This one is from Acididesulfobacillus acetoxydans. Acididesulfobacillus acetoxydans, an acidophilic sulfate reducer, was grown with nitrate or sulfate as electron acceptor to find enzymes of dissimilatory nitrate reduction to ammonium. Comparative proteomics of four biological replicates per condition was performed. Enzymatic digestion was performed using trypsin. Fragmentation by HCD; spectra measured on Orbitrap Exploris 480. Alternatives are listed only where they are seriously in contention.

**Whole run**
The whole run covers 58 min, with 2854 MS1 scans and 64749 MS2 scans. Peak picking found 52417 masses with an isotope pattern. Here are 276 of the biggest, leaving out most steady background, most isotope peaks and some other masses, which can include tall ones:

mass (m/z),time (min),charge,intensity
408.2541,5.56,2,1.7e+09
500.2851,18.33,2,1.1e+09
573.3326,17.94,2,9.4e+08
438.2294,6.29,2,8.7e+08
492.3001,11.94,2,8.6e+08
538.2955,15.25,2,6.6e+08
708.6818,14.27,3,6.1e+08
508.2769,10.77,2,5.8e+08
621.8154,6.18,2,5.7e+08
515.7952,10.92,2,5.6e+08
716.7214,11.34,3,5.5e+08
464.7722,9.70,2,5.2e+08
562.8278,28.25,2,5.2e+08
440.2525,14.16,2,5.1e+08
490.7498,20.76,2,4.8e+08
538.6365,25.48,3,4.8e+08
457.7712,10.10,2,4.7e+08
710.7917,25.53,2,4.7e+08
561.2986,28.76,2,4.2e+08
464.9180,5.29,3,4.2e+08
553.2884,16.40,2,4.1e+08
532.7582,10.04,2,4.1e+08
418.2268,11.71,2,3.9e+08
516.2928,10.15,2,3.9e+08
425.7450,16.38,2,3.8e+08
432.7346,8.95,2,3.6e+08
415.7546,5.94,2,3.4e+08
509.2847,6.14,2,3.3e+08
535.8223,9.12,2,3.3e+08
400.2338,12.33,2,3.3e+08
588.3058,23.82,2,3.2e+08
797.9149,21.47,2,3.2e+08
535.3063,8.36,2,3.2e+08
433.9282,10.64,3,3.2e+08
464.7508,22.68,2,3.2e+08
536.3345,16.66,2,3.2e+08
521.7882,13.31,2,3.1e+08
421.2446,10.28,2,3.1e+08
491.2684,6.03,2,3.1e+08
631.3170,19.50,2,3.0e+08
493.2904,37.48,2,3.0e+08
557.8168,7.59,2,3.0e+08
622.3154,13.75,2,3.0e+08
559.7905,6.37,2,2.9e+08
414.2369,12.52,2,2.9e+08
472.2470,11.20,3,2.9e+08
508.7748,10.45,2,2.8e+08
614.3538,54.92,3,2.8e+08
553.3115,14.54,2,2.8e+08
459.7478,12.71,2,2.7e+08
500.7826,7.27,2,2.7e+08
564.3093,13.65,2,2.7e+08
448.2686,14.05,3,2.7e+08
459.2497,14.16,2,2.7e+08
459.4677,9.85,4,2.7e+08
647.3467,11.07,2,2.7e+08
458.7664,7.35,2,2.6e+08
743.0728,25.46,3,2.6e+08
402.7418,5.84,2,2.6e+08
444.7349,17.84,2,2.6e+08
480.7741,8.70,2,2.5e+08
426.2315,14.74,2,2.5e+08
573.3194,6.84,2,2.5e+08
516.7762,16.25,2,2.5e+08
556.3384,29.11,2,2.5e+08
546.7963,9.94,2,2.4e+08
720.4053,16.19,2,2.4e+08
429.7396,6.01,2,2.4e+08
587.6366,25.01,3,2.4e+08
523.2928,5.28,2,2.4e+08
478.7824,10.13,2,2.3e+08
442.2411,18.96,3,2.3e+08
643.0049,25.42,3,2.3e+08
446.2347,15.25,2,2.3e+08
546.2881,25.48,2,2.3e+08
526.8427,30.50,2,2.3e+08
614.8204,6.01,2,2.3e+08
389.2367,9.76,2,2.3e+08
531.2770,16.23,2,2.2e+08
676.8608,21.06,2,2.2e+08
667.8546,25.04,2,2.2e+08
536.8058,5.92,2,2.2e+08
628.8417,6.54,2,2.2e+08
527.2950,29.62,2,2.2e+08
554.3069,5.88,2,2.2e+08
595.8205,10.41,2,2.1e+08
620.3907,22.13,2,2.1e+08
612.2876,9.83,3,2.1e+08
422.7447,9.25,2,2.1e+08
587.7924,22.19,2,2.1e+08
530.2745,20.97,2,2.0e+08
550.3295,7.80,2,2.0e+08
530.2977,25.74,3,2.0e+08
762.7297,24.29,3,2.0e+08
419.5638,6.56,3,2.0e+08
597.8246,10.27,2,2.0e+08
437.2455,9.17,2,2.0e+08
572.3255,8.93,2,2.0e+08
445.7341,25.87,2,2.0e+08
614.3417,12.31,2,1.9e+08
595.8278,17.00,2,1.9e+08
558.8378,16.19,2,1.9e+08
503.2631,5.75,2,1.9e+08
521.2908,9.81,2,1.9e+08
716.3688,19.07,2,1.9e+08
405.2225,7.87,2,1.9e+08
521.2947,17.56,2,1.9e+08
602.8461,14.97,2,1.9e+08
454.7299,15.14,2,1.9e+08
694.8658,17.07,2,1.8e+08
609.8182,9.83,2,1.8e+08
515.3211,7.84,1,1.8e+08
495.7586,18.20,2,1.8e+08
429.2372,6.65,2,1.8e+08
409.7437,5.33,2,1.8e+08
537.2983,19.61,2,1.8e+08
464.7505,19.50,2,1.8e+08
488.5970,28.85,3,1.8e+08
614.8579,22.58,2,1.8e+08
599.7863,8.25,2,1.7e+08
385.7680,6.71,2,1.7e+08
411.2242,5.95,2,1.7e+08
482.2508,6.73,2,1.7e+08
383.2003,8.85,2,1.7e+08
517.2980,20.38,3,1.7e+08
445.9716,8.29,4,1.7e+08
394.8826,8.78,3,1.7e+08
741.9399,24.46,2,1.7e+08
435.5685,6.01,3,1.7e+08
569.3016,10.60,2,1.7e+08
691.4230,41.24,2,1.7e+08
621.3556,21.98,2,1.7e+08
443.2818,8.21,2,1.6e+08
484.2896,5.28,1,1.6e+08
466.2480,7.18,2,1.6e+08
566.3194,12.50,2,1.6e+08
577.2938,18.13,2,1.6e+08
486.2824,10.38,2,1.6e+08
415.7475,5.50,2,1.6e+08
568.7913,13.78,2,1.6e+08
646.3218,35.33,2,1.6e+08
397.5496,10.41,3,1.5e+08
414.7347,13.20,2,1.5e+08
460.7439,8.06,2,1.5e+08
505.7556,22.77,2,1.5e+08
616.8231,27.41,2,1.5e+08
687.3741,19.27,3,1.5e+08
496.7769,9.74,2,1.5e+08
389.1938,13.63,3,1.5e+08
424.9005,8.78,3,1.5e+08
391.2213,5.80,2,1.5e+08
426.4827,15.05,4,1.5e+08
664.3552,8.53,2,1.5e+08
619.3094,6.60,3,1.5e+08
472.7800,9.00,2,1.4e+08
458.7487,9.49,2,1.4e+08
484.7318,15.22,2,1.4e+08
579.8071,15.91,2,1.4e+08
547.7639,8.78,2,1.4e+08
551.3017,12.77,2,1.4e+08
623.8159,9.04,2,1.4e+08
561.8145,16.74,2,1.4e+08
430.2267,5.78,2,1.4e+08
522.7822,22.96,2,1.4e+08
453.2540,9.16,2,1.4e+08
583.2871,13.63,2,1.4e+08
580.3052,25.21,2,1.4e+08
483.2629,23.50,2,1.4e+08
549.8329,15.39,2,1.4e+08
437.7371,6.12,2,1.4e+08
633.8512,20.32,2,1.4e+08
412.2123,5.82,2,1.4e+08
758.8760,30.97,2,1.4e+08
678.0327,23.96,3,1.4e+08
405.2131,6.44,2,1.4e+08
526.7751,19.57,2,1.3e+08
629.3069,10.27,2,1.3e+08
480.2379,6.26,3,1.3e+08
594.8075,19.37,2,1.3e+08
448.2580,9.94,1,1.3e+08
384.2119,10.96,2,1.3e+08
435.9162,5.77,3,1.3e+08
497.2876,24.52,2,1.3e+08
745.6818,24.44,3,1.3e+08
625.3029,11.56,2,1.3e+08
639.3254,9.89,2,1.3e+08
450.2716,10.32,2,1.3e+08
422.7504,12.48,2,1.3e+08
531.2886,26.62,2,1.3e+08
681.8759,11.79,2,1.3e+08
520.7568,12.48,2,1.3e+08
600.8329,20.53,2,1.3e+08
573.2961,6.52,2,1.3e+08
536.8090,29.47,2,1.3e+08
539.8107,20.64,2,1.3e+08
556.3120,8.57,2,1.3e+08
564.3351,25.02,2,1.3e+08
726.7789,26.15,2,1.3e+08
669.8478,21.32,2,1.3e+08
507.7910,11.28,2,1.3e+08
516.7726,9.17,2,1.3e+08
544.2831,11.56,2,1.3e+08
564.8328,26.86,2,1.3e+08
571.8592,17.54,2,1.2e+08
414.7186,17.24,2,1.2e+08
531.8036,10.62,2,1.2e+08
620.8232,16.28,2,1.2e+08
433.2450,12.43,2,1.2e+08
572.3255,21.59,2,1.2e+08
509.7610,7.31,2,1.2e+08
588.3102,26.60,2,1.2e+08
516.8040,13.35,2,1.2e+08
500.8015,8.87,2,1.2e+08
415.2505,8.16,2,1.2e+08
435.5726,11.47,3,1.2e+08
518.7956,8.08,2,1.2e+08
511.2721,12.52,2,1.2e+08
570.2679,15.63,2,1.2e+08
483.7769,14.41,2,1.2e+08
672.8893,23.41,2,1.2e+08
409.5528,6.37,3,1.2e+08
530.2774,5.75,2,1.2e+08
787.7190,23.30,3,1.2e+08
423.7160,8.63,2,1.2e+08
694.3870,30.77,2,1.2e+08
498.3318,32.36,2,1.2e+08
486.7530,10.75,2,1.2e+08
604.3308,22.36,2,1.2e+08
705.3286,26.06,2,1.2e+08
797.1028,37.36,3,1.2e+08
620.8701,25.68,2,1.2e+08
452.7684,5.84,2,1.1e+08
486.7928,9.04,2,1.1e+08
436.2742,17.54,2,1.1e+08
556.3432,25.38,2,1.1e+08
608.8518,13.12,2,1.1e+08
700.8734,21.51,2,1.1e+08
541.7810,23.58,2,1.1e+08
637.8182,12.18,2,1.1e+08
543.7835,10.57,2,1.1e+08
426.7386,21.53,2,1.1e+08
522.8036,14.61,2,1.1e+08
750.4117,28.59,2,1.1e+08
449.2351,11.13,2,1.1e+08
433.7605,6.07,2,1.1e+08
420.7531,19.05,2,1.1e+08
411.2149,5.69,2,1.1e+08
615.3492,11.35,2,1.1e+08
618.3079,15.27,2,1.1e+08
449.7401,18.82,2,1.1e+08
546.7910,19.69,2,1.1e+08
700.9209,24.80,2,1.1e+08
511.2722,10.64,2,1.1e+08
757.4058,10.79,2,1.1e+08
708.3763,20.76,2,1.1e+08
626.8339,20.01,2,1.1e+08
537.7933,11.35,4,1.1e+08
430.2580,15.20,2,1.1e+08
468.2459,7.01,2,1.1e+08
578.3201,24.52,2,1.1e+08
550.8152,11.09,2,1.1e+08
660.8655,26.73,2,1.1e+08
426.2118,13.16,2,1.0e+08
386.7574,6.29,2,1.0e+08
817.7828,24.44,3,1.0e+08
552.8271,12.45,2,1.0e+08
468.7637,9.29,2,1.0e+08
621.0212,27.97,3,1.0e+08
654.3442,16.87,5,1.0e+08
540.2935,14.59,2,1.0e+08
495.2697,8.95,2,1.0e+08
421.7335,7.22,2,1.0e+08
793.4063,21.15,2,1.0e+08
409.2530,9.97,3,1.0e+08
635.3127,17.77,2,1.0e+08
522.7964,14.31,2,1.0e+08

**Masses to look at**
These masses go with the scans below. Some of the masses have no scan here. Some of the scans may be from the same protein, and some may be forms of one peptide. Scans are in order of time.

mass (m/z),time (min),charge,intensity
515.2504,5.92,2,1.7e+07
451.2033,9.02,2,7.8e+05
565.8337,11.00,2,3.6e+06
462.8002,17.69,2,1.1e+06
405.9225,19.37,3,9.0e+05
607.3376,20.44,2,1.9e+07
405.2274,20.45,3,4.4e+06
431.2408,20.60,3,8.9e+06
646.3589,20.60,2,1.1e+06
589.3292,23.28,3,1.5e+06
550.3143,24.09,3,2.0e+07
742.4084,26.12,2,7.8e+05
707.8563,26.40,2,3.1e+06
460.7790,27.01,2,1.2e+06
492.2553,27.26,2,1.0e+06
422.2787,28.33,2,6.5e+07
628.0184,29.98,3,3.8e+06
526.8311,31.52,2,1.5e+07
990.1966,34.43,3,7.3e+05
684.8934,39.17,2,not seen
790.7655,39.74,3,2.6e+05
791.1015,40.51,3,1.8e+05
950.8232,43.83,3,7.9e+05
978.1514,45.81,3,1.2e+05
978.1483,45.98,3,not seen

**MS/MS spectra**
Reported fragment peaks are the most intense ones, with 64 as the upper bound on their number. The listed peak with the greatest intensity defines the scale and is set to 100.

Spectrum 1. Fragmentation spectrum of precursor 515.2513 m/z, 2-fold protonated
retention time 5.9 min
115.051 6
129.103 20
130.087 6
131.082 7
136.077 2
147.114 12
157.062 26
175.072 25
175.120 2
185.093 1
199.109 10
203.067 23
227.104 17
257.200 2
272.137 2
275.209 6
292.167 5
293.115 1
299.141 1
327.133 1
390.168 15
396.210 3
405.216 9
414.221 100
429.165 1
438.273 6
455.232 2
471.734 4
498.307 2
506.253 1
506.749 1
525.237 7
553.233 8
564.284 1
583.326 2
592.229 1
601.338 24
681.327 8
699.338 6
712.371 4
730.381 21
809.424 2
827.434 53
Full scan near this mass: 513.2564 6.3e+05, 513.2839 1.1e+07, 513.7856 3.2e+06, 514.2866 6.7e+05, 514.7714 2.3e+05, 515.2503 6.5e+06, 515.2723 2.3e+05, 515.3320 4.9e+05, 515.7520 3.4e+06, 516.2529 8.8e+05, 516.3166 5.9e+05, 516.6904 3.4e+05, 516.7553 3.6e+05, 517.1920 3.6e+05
Fragment matches:
mz,ion
147.114,y1
275.209,y2
438.273,y3
601.338,y4
730.381,y5
827.434,y6
414.221,y6++
471.734,y7++
203.067,b2
429.165,b4
592.229,b5
129.103,y1-H2O
130.087,y1-NH3
257.200,y2-H2O
583.326,y4-H2O
712.371,y5-H2O
809.424,y6-H2O
405.216,y6-H2O++
175.072,a2
199.109,internal-PE-CO
227.104,internal-PE
292.167,internal-YK
293.115,internal-EY
299.141,internal-YY-CO
327.133,internal-YY
390.168,internal-PEY
455.232,internal-YYK
553.233,internal-PEYY
681.327,internal-PEYYK
136.077,imm. Y
Best match: SDPEYYKK (firm)
Protein: Antitoxin (DEACI_1624, A0A8S0WXH5)

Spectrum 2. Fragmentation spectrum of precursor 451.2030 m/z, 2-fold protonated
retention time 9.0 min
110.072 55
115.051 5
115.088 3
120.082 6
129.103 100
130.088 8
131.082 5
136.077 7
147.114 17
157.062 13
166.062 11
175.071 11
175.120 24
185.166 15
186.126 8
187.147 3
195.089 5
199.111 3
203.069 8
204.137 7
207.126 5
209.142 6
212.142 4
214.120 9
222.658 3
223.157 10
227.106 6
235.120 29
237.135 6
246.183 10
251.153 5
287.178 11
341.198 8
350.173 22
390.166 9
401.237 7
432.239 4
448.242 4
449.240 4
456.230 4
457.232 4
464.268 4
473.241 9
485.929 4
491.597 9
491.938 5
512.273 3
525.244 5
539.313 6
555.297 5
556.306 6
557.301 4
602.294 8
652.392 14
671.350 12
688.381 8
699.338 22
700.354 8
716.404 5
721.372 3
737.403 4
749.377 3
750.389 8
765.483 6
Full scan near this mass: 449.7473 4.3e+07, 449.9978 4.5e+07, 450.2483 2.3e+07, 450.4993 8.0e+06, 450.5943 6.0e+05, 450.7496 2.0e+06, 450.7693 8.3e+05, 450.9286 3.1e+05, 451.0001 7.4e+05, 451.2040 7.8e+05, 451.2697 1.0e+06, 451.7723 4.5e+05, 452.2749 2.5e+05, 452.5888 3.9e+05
Compared with scan 1, the neutral mass is about 128.10 Da lighter. Shared peaks include scan 1's b2 and y1. Moved by the same mass, divided by the ion's charge: scan 1's y4 to 473.241 (y3 here), y6 to 699.338 (y5 here), y6++ to 350.173 (y5++ here).
Fragment matches:
mz,ion
147.114,y1
473.241,y3
699.338,y5
350.173,y5++
203.069,b2
129.103,y1-H2O
130.088,y1-NH3
175.071,a2
136.077,imm. Y
Best match: SDPEYYK (good)
Protein: Antitoxin (DEACI_1624, A0A8S0WXH5)

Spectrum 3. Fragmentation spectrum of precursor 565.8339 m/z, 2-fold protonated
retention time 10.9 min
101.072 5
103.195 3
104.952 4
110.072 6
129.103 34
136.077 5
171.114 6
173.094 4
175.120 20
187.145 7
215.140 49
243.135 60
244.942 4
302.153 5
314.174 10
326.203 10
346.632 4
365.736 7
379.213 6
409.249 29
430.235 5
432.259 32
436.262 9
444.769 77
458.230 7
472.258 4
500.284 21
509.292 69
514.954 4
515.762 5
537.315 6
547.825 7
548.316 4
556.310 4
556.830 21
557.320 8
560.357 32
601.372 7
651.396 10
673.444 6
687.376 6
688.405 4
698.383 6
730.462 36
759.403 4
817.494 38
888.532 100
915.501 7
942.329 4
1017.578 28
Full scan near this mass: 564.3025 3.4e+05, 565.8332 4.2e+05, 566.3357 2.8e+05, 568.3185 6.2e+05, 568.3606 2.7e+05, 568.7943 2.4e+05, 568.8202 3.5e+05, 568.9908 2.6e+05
Fragment matches:
mz,ion
175.120,y1
432.259,y4
560.357,y5
673.444,y6
730.462,y7
365.736,y7++
817.494,y8
409.249,y8++
888.532,y9
444.769,y9++
1017.578,y10
509.292,y10++
243.135,b2
314.174,b3
458.230,b5
436.262,y9-NH3++
500.284,y10-H2O++
215.140,a2
430.235,a5
556.830,prec-H2O++
557.320,prec-NH3++
171.114,internal-GL
Best match: IEASGLKGSLR (firm)
Protein: CRISPR system Cmr subunit Cmr4 (DEACI_0430, A0A8S0VYA5)

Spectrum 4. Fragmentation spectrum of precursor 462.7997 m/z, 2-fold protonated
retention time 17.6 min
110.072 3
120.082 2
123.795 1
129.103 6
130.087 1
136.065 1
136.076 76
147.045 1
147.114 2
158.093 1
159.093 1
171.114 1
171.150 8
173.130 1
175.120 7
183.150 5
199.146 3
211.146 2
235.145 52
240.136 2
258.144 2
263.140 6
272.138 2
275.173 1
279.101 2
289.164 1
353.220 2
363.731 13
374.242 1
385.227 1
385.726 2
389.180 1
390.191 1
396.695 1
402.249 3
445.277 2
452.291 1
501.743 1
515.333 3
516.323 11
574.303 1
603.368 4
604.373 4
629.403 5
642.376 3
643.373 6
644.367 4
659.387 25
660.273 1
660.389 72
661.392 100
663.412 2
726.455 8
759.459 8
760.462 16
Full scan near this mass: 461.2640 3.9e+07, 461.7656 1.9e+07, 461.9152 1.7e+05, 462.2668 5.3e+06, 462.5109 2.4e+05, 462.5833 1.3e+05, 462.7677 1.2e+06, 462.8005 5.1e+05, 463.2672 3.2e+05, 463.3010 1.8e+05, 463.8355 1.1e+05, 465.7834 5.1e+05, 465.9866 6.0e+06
Fragment matches:
mz,ion
147.114,y1
275.173,y3
374.242,y4
445.277,y5
516.323,y6
629.403,y7
726.455,y8
363.731,y8++
199.146,b2
129.103,y1-H2O
130.087,y1-NH3
258.144,y3-NH3
171.150,a2
Best match: VVPLAAVAGK (good)
Protein: Beta-galactosidase/beta-glucuronidase (DEACI_0217, A0A8S0Y4G2)

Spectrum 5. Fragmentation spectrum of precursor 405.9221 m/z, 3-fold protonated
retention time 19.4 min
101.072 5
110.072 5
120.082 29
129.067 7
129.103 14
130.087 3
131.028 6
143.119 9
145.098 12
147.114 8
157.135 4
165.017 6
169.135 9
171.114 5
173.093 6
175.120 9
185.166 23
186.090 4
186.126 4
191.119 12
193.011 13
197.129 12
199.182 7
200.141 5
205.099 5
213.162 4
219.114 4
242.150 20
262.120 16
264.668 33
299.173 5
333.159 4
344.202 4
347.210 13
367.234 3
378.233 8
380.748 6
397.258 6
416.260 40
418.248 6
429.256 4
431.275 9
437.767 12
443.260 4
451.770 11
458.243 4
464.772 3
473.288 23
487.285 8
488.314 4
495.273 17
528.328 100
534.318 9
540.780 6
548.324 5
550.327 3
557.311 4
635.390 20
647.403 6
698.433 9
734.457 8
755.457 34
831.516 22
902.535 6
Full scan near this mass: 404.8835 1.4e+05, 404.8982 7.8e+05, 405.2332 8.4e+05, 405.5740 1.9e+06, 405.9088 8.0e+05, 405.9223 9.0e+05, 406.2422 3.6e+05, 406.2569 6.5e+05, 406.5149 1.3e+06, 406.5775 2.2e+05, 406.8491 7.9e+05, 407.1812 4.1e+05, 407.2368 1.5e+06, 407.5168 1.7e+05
Fragment matches:
mz,ion
147.114,y1
488.314,y4
635.390,y5
734.457,y6
831.516,y7
416.260,y7++
902.535,y8
451.770,y8++
213.162,b2
129.103,y1-H2O
130.087,y1-NH3
443.260,y8-NH3++
550.327,y10-NH3++
367.234,b4-H2O
185.166,a2
458.243,internal-PVFN
557.311,internal-PVFNV
120.082,imm. F
Best match: VLTAPVFNVKK (firm)
Protein: CRISPR system Cmr subunit Cmr4 (DEACI_0430, A0A8S0VYA5)

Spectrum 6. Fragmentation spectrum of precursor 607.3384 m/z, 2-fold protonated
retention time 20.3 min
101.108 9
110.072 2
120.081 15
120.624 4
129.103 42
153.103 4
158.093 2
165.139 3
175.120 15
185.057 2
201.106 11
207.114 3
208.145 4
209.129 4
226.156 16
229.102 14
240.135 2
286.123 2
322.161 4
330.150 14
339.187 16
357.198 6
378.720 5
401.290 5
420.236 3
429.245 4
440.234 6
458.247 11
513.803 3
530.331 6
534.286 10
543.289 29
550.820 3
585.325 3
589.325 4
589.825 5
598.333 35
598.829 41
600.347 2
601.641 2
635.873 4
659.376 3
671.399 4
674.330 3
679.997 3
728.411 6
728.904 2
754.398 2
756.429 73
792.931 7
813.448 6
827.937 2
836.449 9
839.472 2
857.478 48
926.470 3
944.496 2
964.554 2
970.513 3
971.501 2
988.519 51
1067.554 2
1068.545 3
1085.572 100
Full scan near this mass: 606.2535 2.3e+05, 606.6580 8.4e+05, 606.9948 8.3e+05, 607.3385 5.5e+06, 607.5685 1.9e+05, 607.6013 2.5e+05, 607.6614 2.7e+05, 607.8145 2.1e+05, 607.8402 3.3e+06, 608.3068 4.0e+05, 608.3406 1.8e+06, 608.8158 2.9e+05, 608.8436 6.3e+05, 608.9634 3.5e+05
Fragment matches:
mz,ion
175.120,y1
401.290,y3
530.331,y4
659.376,y5
756.429,y6
378.720,y6++
857.478,y7
429.245,y7++
988.519,y8
1085.572,y9
543.289,y9++
226.156,b2
357.198,b3
458.247,b4
926.470,b8
158.093,y1-NH3
839.472,y7-H2O
420.236,y7-H2O++
970.513,y8-H2O
971.501,y8-NH3
1067.554,y9-H2O
1068.545,y9-NH3
534.286,y9-H2O++
208.145,b2-H2O
209.129,b2-NH3
339.187,b3-H2O
440.234,b4-H2O
101.108,a1
598.333,prec-H2O++
598.829,prec-NH3++
201.106,internal-PM-CO
229.102,internal-PM
330.150,internal-PMT
Best match: KPMTPEELLR (firm)
Protein: Tyrosine--tRNA ligase (tyrS, A0A8S0XV30)

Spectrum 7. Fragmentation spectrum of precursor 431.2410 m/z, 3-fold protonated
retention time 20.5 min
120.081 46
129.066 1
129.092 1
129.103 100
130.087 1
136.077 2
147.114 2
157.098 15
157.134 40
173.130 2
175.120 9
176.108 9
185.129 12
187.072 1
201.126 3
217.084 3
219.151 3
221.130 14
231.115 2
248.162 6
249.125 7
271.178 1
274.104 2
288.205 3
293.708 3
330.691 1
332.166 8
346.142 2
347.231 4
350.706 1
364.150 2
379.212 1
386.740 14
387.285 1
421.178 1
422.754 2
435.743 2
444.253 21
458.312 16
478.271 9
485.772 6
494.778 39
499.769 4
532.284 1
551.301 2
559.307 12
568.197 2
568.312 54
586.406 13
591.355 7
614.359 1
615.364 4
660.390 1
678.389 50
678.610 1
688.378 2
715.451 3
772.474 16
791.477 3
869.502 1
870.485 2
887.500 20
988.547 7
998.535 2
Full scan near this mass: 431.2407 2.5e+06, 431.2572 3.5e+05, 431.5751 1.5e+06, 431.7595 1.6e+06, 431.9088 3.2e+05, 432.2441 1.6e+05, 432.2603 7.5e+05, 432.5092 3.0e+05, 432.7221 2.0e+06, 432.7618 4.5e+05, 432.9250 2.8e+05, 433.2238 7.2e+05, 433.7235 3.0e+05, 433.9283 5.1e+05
Fragment matches:
mz,ion
175.120,y1
288.205,y2
458.312,y4
586.406,y5
293.708,y5++
715.451,y6
772.474,y7
386.740,y7++
887.500,y8
444.253,y8++
988.547,y9
494.778,y9++
568.312,y10++
379.212,y10+++
157.098,b2
559.307,b11++
271.178,y2-NH3
435.743,y8-NH3++
485.772,y9-H2O++
129.103,a2
187.072,internal-GE
217.084,internal-TD
221.130,internal-FT-CO
231.115,internal-FT-H2O
249.125,internal-FT
274.104,internal-TDG
346.142,internal-FTD-H2O
364.150,internal-FTD
421.178,internal-FTDG
120.081,imm. F
Best match: GVFTDGEKAVLR (firm)
Protein: CRISPR system Cmr subunit Cmr4 (DEACI_0430, A0A8S0VYA5)
Likely interfering peptide: ALSLMVTK (2+), giving y1 147.114, b2 185.129, y2 248.162, y3 347.231, y4 478.271, y5 591.355, y6 678.389, y7 791.477

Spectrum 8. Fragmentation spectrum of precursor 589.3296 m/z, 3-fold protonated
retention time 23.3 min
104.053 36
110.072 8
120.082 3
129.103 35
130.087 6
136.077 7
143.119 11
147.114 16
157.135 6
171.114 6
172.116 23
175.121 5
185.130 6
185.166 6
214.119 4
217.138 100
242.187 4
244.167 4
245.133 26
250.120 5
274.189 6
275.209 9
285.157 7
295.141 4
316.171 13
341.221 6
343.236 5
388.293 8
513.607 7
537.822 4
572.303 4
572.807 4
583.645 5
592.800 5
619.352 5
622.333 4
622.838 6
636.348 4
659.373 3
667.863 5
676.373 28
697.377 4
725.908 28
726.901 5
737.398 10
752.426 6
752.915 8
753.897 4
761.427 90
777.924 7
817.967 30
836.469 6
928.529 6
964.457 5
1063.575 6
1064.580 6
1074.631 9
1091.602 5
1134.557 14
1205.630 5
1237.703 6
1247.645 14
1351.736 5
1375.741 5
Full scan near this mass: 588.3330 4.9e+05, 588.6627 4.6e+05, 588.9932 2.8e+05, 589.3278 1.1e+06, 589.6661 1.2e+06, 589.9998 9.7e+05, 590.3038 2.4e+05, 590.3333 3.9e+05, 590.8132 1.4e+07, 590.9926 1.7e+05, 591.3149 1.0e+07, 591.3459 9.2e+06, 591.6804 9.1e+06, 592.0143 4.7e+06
Fragment matches:
mz,ion
147.114,y1
275.209,y2
388.293,y3
1074.631,y9
537.822,y9++
1237.703,y10
619.352,y10++
1351.736,y11
676.373,y11++
725.908,y12++
761.427,y13++
817.967,y14++
245.133,b2
316.171,b3
129.103,y1-H2O
130.087,y1-NH3
667.863,y11-NH3++
752.426,y13-H2O++
752.915,y13-NH3++
217.138,a2
143.119,internal-AV-CO
157.135,internal-LA-CO
171.114,internal-AV
185.130,internal-LA
214.119,internal-VN
242.187,internal-LK
285.157,internal-AVN
104.053,imm. M
136.077,imm. Y
Best match: MLAVNYSTLRNDLKK (firm)
Protein: Antitoxin (DEACI_1624, A0A8S0WXH5)

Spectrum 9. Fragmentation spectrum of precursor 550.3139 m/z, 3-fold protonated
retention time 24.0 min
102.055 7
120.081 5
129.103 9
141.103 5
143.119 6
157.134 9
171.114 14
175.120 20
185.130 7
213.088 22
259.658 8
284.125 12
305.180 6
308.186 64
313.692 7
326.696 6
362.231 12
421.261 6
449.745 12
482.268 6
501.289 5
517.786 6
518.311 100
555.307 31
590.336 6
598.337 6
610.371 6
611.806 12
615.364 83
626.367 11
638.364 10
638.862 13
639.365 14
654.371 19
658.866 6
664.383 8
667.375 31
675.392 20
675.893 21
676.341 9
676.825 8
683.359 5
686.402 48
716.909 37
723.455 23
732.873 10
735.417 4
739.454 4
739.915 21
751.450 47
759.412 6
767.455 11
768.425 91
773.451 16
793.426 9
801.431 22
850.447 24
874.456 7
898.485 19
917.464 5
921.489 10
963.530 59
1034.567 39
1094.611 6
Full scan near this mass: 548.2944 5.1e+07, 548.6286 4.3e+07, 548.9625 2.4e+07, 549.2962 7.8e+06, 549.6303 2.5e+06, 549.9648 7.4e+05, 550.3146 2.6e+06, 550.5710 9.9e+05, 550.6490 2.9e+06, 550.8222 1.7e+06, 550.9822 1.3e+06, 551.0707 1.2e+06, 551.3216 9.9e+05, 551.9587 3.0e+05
Fragment matches:
mz,ion
175.120,y1
421.261,y3
518.311,y4
259.658,y4++
615.364,y5
308.186,y5++
686.402,y6
801.431,y7
898.485,y8
449.745,y8++
1094.611,y10
675.392,y12++
739.915,y13++
768.425,y14++
171.114,b2
326.696,b6++
751.450,b7
963.530,b9
482.268,b9++
1034.567,b10
517.786,b10++
501.289,y4-NH3
598.337,y5-NH3
759.412,y14-H2O++
143.119,a2
723.455,a7
213.088,internal-PD
284.125,internal-PDA
102.055,imm. E
120.081,imm. F
675.893,y12++ isotope
Best match: LGEVRPVPDAPPFVR (firm)
Protein: CheW-like domain protein (DEACI_0243, A0A8S0X154)

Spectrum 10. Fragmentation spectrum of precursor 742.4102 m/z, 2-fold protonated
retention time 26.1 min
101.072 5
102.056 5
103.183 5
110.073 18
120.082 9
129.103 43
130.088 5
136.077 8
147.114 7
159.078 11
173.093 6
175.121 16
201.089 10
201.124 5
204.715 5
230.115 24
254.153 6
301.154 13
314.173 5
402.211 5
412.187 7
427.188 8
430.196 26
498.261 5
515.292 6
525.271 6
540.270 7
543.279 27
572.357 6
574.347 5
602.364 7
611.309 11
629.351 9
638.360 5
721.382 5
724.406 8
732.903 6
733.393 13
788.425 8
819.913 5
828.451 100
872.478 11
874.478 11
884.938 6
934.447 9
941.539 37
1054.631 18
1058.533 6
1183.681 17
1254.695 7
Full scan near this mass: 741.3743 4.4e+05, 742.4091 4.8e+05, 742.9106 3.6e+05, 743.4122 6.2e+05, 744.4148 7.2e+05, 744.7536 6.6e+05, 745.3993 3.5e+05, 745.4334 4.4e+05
Fragment matches:
mz,ion
147.114,y1
602.364,y6
828.451,y8
941.539,y9
1054.631,y10
1183.681,y11
1254.695,y12
159.078,b2
230.115,b3
301.154,b4
430.196,b5
543.279,b6
129.103,y1-H2O
130.088,y1-NH3
201.124,y2-NH3
412.187,b5-H2O
525.271,b6-H2O
638.360,b7-H2O
733.393,prec-H2O++
173.093,internal-AE-CO
201.089,internal-AE
314.173,internal-AEI
427.188,internal-PEAE
540.270,internal-PEAEL
611.309,internal-PEAELA
102.056,imm. E
Best match: TGAAEIIPEAELAAK (firm)
Protein: Tyrosine--tRNA ligase (tyrS, A0A8S0XV30)

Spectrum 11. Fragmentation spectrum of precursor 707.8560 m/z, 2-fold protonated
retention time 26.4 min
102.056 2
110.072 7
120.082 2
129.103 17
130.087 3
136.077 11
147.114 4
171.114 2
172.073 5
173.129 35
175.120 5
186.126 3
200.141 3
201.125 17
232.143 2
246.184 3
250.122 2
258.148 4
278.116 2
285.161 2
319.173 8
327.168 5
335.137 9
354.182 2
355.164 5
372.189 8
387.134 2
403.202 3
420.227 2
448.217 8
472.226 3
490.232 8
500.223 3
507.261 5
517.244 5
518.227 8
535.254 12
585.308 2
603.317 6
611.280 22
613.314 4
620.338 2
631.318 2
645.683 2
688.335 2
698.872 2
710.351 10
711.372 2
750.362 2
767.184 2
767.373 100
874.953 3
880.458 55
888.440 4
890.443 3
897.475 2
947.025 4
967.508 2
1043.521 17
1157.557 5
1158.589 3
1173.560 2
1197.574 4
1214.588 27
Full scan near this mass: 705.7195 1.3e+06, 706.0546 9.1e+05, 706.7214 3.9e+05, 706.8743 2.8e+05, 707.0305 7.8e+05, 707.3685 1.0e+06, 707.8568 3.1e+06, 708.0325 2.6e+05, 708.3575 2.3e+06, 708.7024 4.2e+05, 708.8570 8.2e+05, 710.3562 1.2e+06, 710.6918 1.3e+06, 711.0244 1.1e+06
Fragment matches:
mz,ion
175.120,y1
232.143,y2
319.173,y3
448.217,y4
611.280,y5
710.351,y6
767.373,y7
880.458,y8
1043.521,y9
1157.557,y10
1214.588,y11
201.125,b2
258.148,b3
372.189,b4
535.254,b5
354.182,b4-H2O
355.164,b4-NH3
517.244,b5-H2O
518.227,b5-NH3
631.318,b6-NH3
688.335,b7-NH3
173.129,a2
507.261,a5
171.114,internal-LG
172.073,internal-GN
250.122,internal-NY-CO
278.116,internal-NY
335.137,internal-GNY
102.056,imm. E
136.077,imm. Y
Best match: SLGNYIGVYESGR (firm)
Protein: Tyrosine--tRNA ligase (tyrS, A0A8S0XV30)

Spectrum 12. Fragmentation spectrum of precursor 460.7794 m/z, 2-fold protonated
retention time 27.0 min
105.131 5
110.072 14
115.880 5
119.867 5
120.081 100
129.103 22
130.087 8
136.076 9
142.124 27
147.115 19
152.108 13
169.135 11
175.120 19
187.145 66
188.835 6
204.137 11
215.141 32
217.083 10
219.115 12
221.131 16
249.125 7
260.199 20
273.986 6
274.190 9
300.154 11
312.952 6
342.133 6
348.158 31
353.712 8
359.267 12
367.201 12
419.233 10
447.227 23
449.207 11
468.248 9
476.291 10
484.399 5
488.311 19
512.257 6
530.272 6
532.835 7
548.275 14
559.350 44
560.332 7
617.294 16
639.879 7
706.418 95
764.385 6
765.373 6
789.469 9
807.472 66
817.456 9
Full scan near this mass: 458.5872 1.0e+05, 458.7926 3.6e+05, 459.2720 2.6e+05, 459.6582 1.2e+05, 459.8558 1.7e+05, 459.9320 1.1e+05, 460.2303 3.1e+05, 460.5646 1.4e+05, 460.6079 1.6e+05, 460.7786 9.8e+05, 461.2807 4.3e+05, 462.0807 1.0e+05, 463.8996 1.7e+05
Fragment matches:
mz,ion
147.115,y1
260.199,y2
359.267,y3
488.311,y4
559.350,y5
706.418,y6
353.712,y6++
807.472,y7
215.141,b2
129.103,y1-H2O
130.087,y1-NH3
187.145,a2
219.115,internal-FA
221.131,internal-TF-CO
249.125,internal-TF
348.158,internal-FAE
447.227,internal-FAEV
449.207,internal-TFAE
120.081,imm. F
Best match: LTFAEVIK (firm)
Protein: Tyrosine--tRNA ligase (tyrS, A0A8S0XV30)

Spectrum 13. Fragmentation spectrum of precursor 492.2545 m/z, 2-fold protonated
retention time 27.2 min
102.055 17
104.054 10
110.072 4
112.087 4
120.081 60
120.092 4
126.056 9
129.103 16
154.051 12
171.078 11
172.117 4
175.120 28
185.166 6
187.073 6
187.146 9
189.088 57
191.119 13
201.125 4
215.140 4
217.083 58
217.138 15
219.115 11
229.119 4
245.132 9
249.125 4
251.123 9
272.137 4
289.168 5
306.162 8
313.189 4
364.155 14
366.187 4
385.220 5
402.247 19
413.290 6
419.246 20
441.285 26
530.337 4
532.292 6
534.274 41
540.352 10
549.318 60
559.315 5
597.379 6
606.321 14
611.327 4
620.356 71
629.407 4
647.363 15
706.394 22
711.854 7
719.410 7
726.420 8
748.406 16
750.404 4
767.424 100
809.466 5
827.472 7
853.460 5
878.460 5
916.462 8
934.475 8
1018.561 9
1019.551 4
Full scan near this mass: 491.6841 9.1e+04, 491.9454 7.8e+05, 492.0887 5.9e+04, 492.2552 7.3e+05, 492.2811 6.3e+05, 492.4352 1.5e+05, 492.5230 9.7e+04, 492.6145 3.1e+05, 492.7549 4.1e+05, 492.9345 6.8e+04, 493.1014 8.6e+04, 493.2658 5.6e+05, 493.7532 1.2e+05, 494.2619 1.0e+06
Fragment matches:
mz,ion
175.120,y1
402.247,y3
549.318,y4
620.356,y5
767.424,y6
217.083,b2
364.155,b3
272.137,y2-NH3
385.220,y3-NH3
532.292,y4-NH3
750.404,y6-NH3
878.460,y7-H2O
189.088,a2
191.119,internal-FA-CO
219.115,internal-FA
366.187,internal-FAF
102.055,imm. E
112.087,imm. R-NH3
120.081,imm. F
Best match: SEFAFLNR (firm)
Protein: Beta-galactosidase/beta-glucuronidase (DEACI_0217, A0A8S0Y4G2)
Likely interfering peptide: KAGAIVGETLDLMR (3+), giving y2 306.162, y3 419.246, b5 441.285, y4 534.274, b6 540.352, b7 597.379, y5 647.363, b8 726.420, y6 748.406, b9 827.472, y8 934.475

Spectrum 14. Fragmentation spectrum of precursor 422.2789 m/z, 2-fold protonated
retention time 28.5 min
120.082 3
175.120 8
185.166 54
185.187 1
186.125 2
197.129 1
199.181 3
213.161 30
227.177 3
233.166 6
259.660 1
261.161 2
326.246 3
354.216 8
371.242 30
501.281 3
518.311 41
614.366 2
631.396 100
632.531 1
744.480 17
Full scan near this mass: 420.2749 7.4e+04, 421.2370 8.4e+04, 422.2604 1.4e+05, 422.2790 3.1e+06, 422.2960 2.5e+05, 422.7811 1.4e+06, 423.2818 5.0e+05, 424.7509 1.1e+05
Fragment matches:
mz,ion
175.120,y1
371.242,y3
518.311,y4
259.660,y4++
631.396,y5
744.480,y6
213.161,b2
326.246,b3
354.216,y3-NH3
501.281,y4-NH3
614.366,y5-NH3
185.166,a2
197.129,internal-PV
199.181,internal-LL-CO
227.177,internal-LL
233.166,internal-LF-CO
261.161,internal-LF
120.082,imm. F
Best match: VLLFPVR (firm)
Protein: CRISPR system Cmr subunit Cmr4 (DEACI_0430, A0A8S0VYA5)

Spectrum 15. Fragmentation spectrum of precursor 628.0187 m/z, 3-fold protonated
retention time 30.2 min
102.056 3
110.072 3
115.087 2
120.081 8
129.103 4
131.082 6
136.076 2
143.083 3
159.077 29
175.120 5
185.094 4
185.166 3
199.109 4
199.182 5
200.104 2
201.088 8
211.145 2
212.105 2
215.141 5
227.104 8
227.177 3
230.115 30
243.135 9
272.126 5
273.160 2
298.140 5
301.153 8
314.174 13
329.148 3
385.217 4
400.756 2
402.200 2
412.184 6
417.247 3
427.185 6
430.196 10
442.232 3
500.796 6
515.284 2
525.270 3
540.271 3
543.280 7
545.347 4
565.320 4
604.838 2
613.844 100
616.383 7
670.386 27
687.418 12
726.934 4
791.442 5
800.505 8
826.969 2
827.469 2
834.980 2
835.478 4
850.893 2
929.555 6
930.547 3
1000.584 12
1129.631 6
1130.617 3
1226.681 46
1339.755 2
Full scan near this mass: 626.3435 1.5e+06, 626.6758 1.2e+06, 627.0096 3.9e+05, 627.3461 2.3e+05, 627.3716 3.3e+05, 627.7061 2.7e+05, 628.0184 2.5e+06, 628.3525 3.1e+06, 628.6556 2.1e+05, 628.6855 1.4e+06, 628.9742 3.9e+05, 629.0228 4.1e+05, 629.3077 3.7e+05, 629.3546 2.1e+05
Relative to scan 10, this peptide measures about 398.23 Da heavier. Shared peaks include scan 10's b2, b3, b4, b5 and b6. Shifted by that mass: scan 10's y1 to 545.347 (y4 here), y6 to 1000.584 (y9 here), y8 to 1226.681 (y11 here), y9 to 1339.755 (y12 here).
Fragment matches:
mz,ion
175.120,y1
417.247,y3
545.347,y4
616.383,y5
687.418,y6
800.505,y7
400.756,y7++
929.555,y8
1000.584,y9
500.796,y9++
1129.631,y10
565.320,y10++
1226.681,y11
613.844,y11++
1339.755,y12
670.386,y12++
726.934,y13++
826.969,y15++
159.077,b2
230.115,b3
301.153,b4
430.196,b5
543.280,b6
604.838,y11-H2O++
212.105,b3-H2O
412.184,b5-H2O
525.270,b6-H2O
131.082,a2
273.160,a4
402.200,a5
515.284,a6
115.087,internal-AA-CO
143.083,internal-AA
199.109,internal-PE-CO
199.182,internal-II-CO
200.104,internal-GAA
201.088,internal-AE
211.145,internal-IP
215.141,internal-EI-CO
227.104,internal-PE
227.177,internal-II
243.135,internal-EI
272.126,internal-AAE
298.140,internal-PEA
314.174,internal-AEI
329.148,internal-GAAE
427.185,internal-PEAE
540.271,internal-PEAEL
102.056,imm. E
827.469,y15++ isotope
Best match: TGAAEIIPEAELAAKLER (firm)
Protein: Tyrosine--tRNA ligase (tyrS, A0A8S0XV30)

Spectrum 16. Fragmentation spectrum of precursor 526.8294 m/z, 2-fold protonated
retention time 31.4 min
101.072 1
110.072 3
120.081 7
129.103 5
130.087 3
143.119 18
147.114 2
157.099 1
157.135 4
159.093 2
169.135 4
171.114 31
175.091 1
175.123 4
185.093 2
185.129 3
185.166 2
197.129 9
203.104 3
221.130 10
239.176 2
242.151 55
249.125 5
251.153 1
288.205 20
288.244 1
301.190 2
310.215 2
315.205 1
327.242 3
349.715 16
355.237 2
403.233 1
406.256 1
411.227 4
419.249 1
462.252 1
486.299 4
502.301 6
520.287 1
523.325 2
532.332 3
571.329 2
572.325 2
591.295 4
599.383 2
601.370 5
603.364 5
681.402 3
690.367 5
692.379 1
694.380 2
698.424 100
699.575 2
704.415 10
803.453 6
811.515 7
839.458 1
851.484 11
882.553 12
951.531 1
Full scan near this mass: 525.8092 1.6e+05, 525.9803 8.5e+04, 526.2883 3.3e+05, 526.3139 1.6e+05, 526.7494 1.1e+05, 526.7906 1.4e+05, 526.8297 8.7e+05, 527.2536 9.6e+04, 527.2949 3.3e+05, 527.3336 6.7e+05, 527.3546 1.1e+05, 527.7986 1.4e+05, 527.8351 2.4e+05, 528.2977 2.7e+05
Fragment matches:
mz,ion
288.205,y2
403.233,y3
502.301,y4
601.370,y5
301.190,y5++
698.424,y6
349.715,y6++
811.515,y7
406.256,y7++
882.553,y8
171.114,b2
242.151,b3
355.237,b4
681.402,y6-NH3
143.119,a2
327.242,a4
157.135,internal-LA-CO
169.135,internal-PV-CO
185.129,internal-LA
197.129,internal-PV
310.215,internal-LPV
411.227,internal-PVVD
Best match: GLALPVVDLR (firm)
Protein: CheW-like domain protein (DEACI_0243, A0A8S0X154)
Likely interfering peptide: TTFTALMLR (2+), giving b2 203.104, y3 419.249, y4 532.332, y5 603.364, y6 704.415, y7 851.484

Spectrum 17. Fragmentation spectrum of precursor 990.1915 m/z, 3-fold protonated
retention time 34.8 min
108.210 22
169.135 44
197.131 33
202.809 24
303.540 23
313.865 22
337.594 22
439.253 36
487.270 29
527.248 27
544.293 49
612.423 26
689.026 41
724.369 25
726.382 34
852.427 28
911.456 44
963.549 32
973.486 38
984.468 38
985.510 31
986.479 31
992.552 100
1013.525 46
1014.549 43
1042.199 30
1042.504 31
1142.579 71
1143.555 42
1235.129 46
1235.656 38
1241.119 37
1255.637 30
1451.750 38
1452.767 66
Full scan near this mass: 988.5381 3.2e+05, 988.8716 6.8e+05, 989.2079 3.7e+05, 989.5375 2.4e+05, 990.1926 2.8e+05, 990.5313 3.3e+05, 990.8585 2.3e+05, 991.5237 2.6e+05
Fragment matches:
mz,ion
487.270,y4
544.293,y5
1013.525,y10
1142.579,y11
1255.637,y12
1451.750,y14
726.382,y14++
439.253,b4
527.248,internal-PVDQS
Best match: ANPRPLWGVPVDQSPVIEGGNLQGPWGK (tentative)
Protein: Beta-galactosidase/beta-glucuronidase (DEACI_0217, A0A8S0Y4G2), if the peptide is right

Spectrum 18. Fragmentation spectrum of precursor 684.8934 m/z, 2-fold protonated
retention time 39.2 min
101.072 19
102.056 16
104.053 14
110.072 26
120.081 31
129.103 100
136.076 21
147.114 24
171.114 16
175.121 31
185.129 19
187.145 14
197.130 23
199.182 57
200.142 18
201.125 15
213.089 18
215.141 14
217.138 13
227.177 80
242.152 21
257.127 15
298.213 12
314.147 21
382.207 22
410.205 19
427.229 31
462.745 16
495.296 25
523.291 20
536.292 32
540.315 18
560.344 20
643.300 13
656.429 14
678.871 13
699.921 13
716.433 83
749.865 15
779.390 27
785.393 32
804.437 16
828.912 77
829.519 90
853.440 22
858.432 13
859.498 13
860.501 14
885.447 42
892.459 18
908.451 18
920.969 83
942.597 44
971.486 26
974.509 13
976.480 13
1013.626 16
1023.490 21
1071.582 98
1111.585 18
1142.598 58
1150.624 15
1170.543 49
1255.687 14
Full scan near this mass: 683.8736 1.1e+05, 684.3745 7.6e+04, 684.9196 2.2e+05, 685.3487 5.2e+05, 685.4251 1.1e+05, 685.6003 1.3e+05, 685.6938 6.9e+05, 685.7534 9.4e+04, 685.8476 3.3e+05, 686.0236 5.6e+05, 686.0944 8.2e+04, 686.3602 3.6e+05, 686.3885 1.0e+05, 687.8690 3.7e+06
Fragment matches:
mz,ion
859.498,y7
974.509,y8
1071.582,y9
536.292,y9++
1142.598,y10
1255.687,y11
227.177,b2
298.213,b3
1150.624,b10
201.125,y2-H2O
199.182,a2
102.056,imm. E
860.501,y7 isotope
Best match: ILAPDELRELLS (firm)
Protein: CheW-like domain protein (DEACI_0243, A0A8S0X154)
Likely interfering peptide: LGANAILGVSLAAAK (2+), giving y1 147.114, b2 171.114, b3 242.152, b5 427.229, b6 540.315, y6 560.344, y8 716.433, y9 829.519, y10 942.597

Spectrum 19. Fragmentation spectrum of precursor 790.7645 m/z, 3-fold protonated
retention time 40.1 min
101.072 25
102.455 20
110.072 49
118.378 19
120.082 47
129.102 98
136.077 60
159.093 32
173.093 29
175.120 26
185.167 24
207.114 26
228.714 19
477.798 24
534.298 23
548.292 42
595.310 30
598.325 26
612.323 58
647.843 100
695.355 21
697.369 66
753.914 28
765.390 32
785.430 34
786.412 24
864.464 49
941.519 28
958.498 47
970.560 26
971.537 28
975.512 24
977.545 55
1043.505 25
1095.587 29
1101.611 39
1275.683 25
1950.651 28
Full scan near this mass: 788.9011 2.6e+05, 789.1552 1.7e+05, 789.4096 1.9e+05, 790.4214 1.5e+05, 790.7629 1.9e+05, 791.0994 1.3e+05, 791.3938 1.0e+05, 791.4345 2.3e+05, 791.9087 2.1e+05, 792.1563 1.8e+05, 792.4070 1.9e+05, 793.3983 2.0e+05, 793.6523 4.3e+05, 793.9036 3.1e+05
Fragment matches:
mz,ion
175.120,y1
765.390,y7
864.464,y8
977.545,y9
958.498,b8
1095.587,b9
548.292,b9++
612.323,b10++
647.843,b11++
697.369,b12++
753.914,b13++
101.072,imm. Q
110.072,imm. H
120.082,imm. F
Best match: LRQFQDLGHQAVIVIGDFTGR (good)
Protein: Tyrosine--tRNA ligase (tyrS, A0A8S0XV30)

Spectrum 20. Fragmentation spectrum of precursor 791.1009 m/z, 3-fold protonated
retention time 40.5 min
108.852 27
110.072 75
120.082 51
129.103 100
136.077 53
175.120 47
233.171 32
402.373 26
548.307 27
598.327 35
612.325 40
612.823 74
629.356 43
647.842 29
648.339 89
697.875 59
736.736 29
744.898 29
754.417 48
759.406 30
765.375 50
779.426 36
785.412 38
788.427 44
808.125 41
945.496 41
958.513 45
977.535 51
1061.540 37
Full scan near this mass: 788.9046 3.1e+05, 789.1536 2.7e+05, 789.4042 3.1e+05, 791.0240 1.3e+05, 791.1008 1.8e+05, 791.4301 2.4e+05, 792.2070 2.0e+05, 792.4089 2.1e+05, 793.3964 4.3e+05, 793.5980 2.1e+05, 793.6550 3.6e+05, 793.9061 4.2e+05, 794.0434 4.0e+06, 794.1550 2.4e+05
Fragment matches:
mz,ion
175.120,y1
765.375,y7
977.535,y9
958.513,b8
612.325,b10++
647.842,b11++
629.356,y12-H2O++
697.875,y13-H2O++
744.898,b13-H2O++
1061.540,b19-NH3++
110.072,imm. H
120.082,imm. F
612.823,b10++ isotope
648.339,b11++ isotope
Best match: LRQFQDLGHQAVIVIGDFTGR picked at isotope +1 (speculative)
Protein: Tyrosine--tRNA ligase (tyrS, A0A8S0XV30), if the peptide is right

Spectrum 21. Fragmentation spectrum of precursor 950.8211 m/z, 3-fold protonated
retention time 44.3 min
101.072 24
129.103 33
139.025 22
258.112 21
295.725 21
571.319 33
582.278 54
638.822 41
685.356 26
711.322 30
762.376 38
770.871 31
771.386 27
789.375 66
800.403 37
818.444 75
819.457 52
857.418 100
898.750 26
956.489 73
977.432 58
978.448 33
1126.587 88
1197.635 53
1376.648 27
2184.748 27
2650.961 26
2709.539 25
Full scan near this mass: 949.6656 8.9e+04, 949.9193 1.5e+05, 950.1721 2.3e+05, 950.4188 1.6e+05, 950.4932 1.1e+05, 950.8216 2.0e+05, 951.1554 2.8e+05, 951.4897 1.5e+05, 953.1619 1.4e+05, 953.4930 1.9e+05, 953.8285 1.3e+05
Fragment matches:
mz,ion
571.319,y5
685.356,y6
800.403,y7
857.418,y8
956.489,y9
1126.587,y11
1197.635,y12
711.322,b5
582.278,b9++
638.822,b10++
770.871,b12++
762.376,b12-NH3++
101.072,imm. Q
Best match: EFRYDPIQNLYTIAGIVGDNPTPTR (good)
Protein: Lantibiotic protection ABC super ATP binding cassette transporter (DEACI_0115, A0A8S0W648)

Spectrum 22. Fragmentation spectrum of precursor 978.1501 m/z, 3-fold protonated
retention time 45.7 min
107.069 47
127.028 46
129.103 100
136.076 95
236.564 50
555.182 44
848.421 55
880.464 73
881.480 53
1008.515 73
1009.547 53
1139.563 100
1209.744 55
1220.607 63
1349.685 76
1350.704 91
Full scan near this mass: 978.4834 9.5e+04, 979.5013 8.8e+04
Fragment matches:
mz,ion
880.464,y8
1008.515,y9
1139.563,y10
1349.685,y12
136.076,imm. Y
Best match: YAAGMPIGVHEFFYPLMQGYDSVALR (tentative)
Protein: Tyrosine--tRNA ligase (tyrS, A0A8S0XV30), if the peptide is right

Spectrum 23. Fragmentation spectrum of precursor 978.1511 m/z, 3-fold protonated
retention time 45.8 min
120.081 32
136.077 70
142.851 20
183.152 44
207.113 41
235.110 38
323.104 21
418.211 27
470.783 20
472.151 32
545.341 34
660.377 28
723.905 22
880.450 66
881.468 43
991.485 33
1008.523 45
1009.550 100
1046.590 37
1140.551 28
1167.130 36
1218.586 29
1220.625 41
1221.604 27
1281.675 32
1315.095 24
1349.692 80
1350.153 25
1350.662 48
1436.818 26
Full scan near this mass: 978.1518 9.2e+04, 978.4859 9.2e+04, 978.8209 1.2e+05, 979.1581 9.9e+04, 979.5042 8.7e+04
Fragment matches:
mz,ion
545.341,y5
660.377,y6
880.450,y8
1008.523,y9
1349.692,y12
235.110,b2
991.485,y9-NH3
207.113,a2
120.081,imm. F
136.077,imm. Y
Best match: YAAGMPIGVHEFFYPLMQGYDSVALR (tentative)
Protein: Tyrosine--tRNA ligase (tyrS, A0A8S0XV30), if the peptide is right

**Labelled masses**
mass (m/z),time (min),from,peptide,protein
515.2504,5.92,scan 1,SDPEYYKK,Antitoxin (A0A8S0WXH5)
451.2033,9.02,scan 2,SDPEYYK,Antitoxin (A0A8S0WXH5)
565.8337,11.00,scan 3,IEASGLKGSLR,CRISPR system Cmr subunit Cmr4 (A0A8S0VYA5)
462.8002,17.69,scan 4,VVPLAAVAGK,Beta-galactosidase/beta-glucuronidase (A0A8S0Y4G2)
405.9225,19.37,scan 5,VLTAPVFNVKK,CRISPR system Cmr subunit Cmr4 (A0A8S0VYA5)
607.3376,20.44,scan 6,KPMTPEELLR,tyrS
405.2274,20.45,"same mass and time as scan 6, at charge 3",KPMTPEELLR,tyrS
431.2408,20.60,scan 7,GVFTDGEKAVLR,CRISPR system Cmr subunit Cmr4 (A0A8S0VYA5)
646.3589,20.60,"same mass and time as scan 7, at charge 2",GVFTDGEKAVLR,CRISPR system Cmr subunit Cmr4 (A0A8S0VYA5)
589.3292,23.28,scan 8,MLAVNYSTLRNDLKK,Antitoxin (A0A8S0WXH5)
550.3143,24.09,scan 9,LGEVRPVPDAPPFVR,CheW-like domain protein (A0A8S0X154)
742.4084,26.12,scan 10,TGAAEIIPEAELAAK,tyrS
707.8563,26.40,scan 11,SLGNYIGVYESGR,tyrS
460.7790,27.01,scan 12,LTFAEVIK,tyrS
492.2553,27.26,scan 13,SEFAFLNR,Beta-galactosidase/beta-glucuronidase (A0A8S0Y4G2)
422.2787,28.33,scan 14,VLLFPVR,CRISPR system Cmr subunit Cmr4 (A0A8S0VYA5)
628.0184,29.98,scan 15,TGAAEIIPEAELAAKLER,tyrS
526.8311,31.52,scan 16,GLALPVVDLR,CheW-like domain protein (A0A8S0X154)
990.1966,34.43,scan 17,ANPRPLWGVPVDQSPVIEGGNLQGPWGK (uncertain),"Beta-galactosidase/beta-glucuronidase (A0A8S0Y4G2), if the peptide is right"
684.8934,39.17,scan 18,ILAPDELRELLS,CheW-like domain protein (A0A8S0X154)
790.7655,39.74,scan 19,LRQFQDLGHQAVIVIGDFTGR,tyrS
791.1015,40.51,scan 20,LRQFQDLGHQAVIVIGDFTGR picked at isotope +1 (only a guess),"tyrS, if the peptide is right"
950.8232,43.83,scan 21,EFRYDPIQNLYTIAGIVGDNPTPTR,Lantibiotic protection ABC super ATP binding cassette transporter (A0A8S0W648)
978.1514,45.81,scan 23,YAAGMPIGVHEFFYPLMQGYDSVALR (uncertain),"tyrS, if the peptide is right"
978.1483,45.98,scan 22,YAAGMPIGVHEFFYPLMQGYDSVALR (uncertain),"tyrS, if the peptide is right"

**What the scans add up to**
- Scans 1, 2 and 8: 3 peptides of Antitoxin (DEACI_1624, A0A8S0WXH5). These scans cover residues 1-15 and 56-63 of its 84 residues.
- Scans 3, 5, 7 and 14: 4 peptides of CRISPR system Cmr subunit Cmr4 (DEACI_0430, A0A8S0VYA5). These scans cover residues 42-52, 100-106 and 256-278 of its 319 residues.
- Scans 4 and 13: 2 peptides of Beta-galactosidase/beta-glucuronidase (DEACI_0217, A0A8S0Y4G2). These scans cover residues 73-80 and 475-484 of its 724 residues. Scan 17 may belong here too.
- Scans 6, 10, 11, 12, 15 and 19: 6 peptides of Tyrosine--tRNA ligase (tyrS, A0A8S0XV30). These scans cover residues 70-87, 119-139, 151-160, 190-197 and 291-303 of its 463 residues. Scans 20, 22 and 23 may belong here too.
- Scans 9, 16 and 18: 3 peptides of CheW-like domain protein (DEACI_0243, A0A8S0X154). These scans cover residues 28-42, 49-58 and 137-148 of its 148 residues.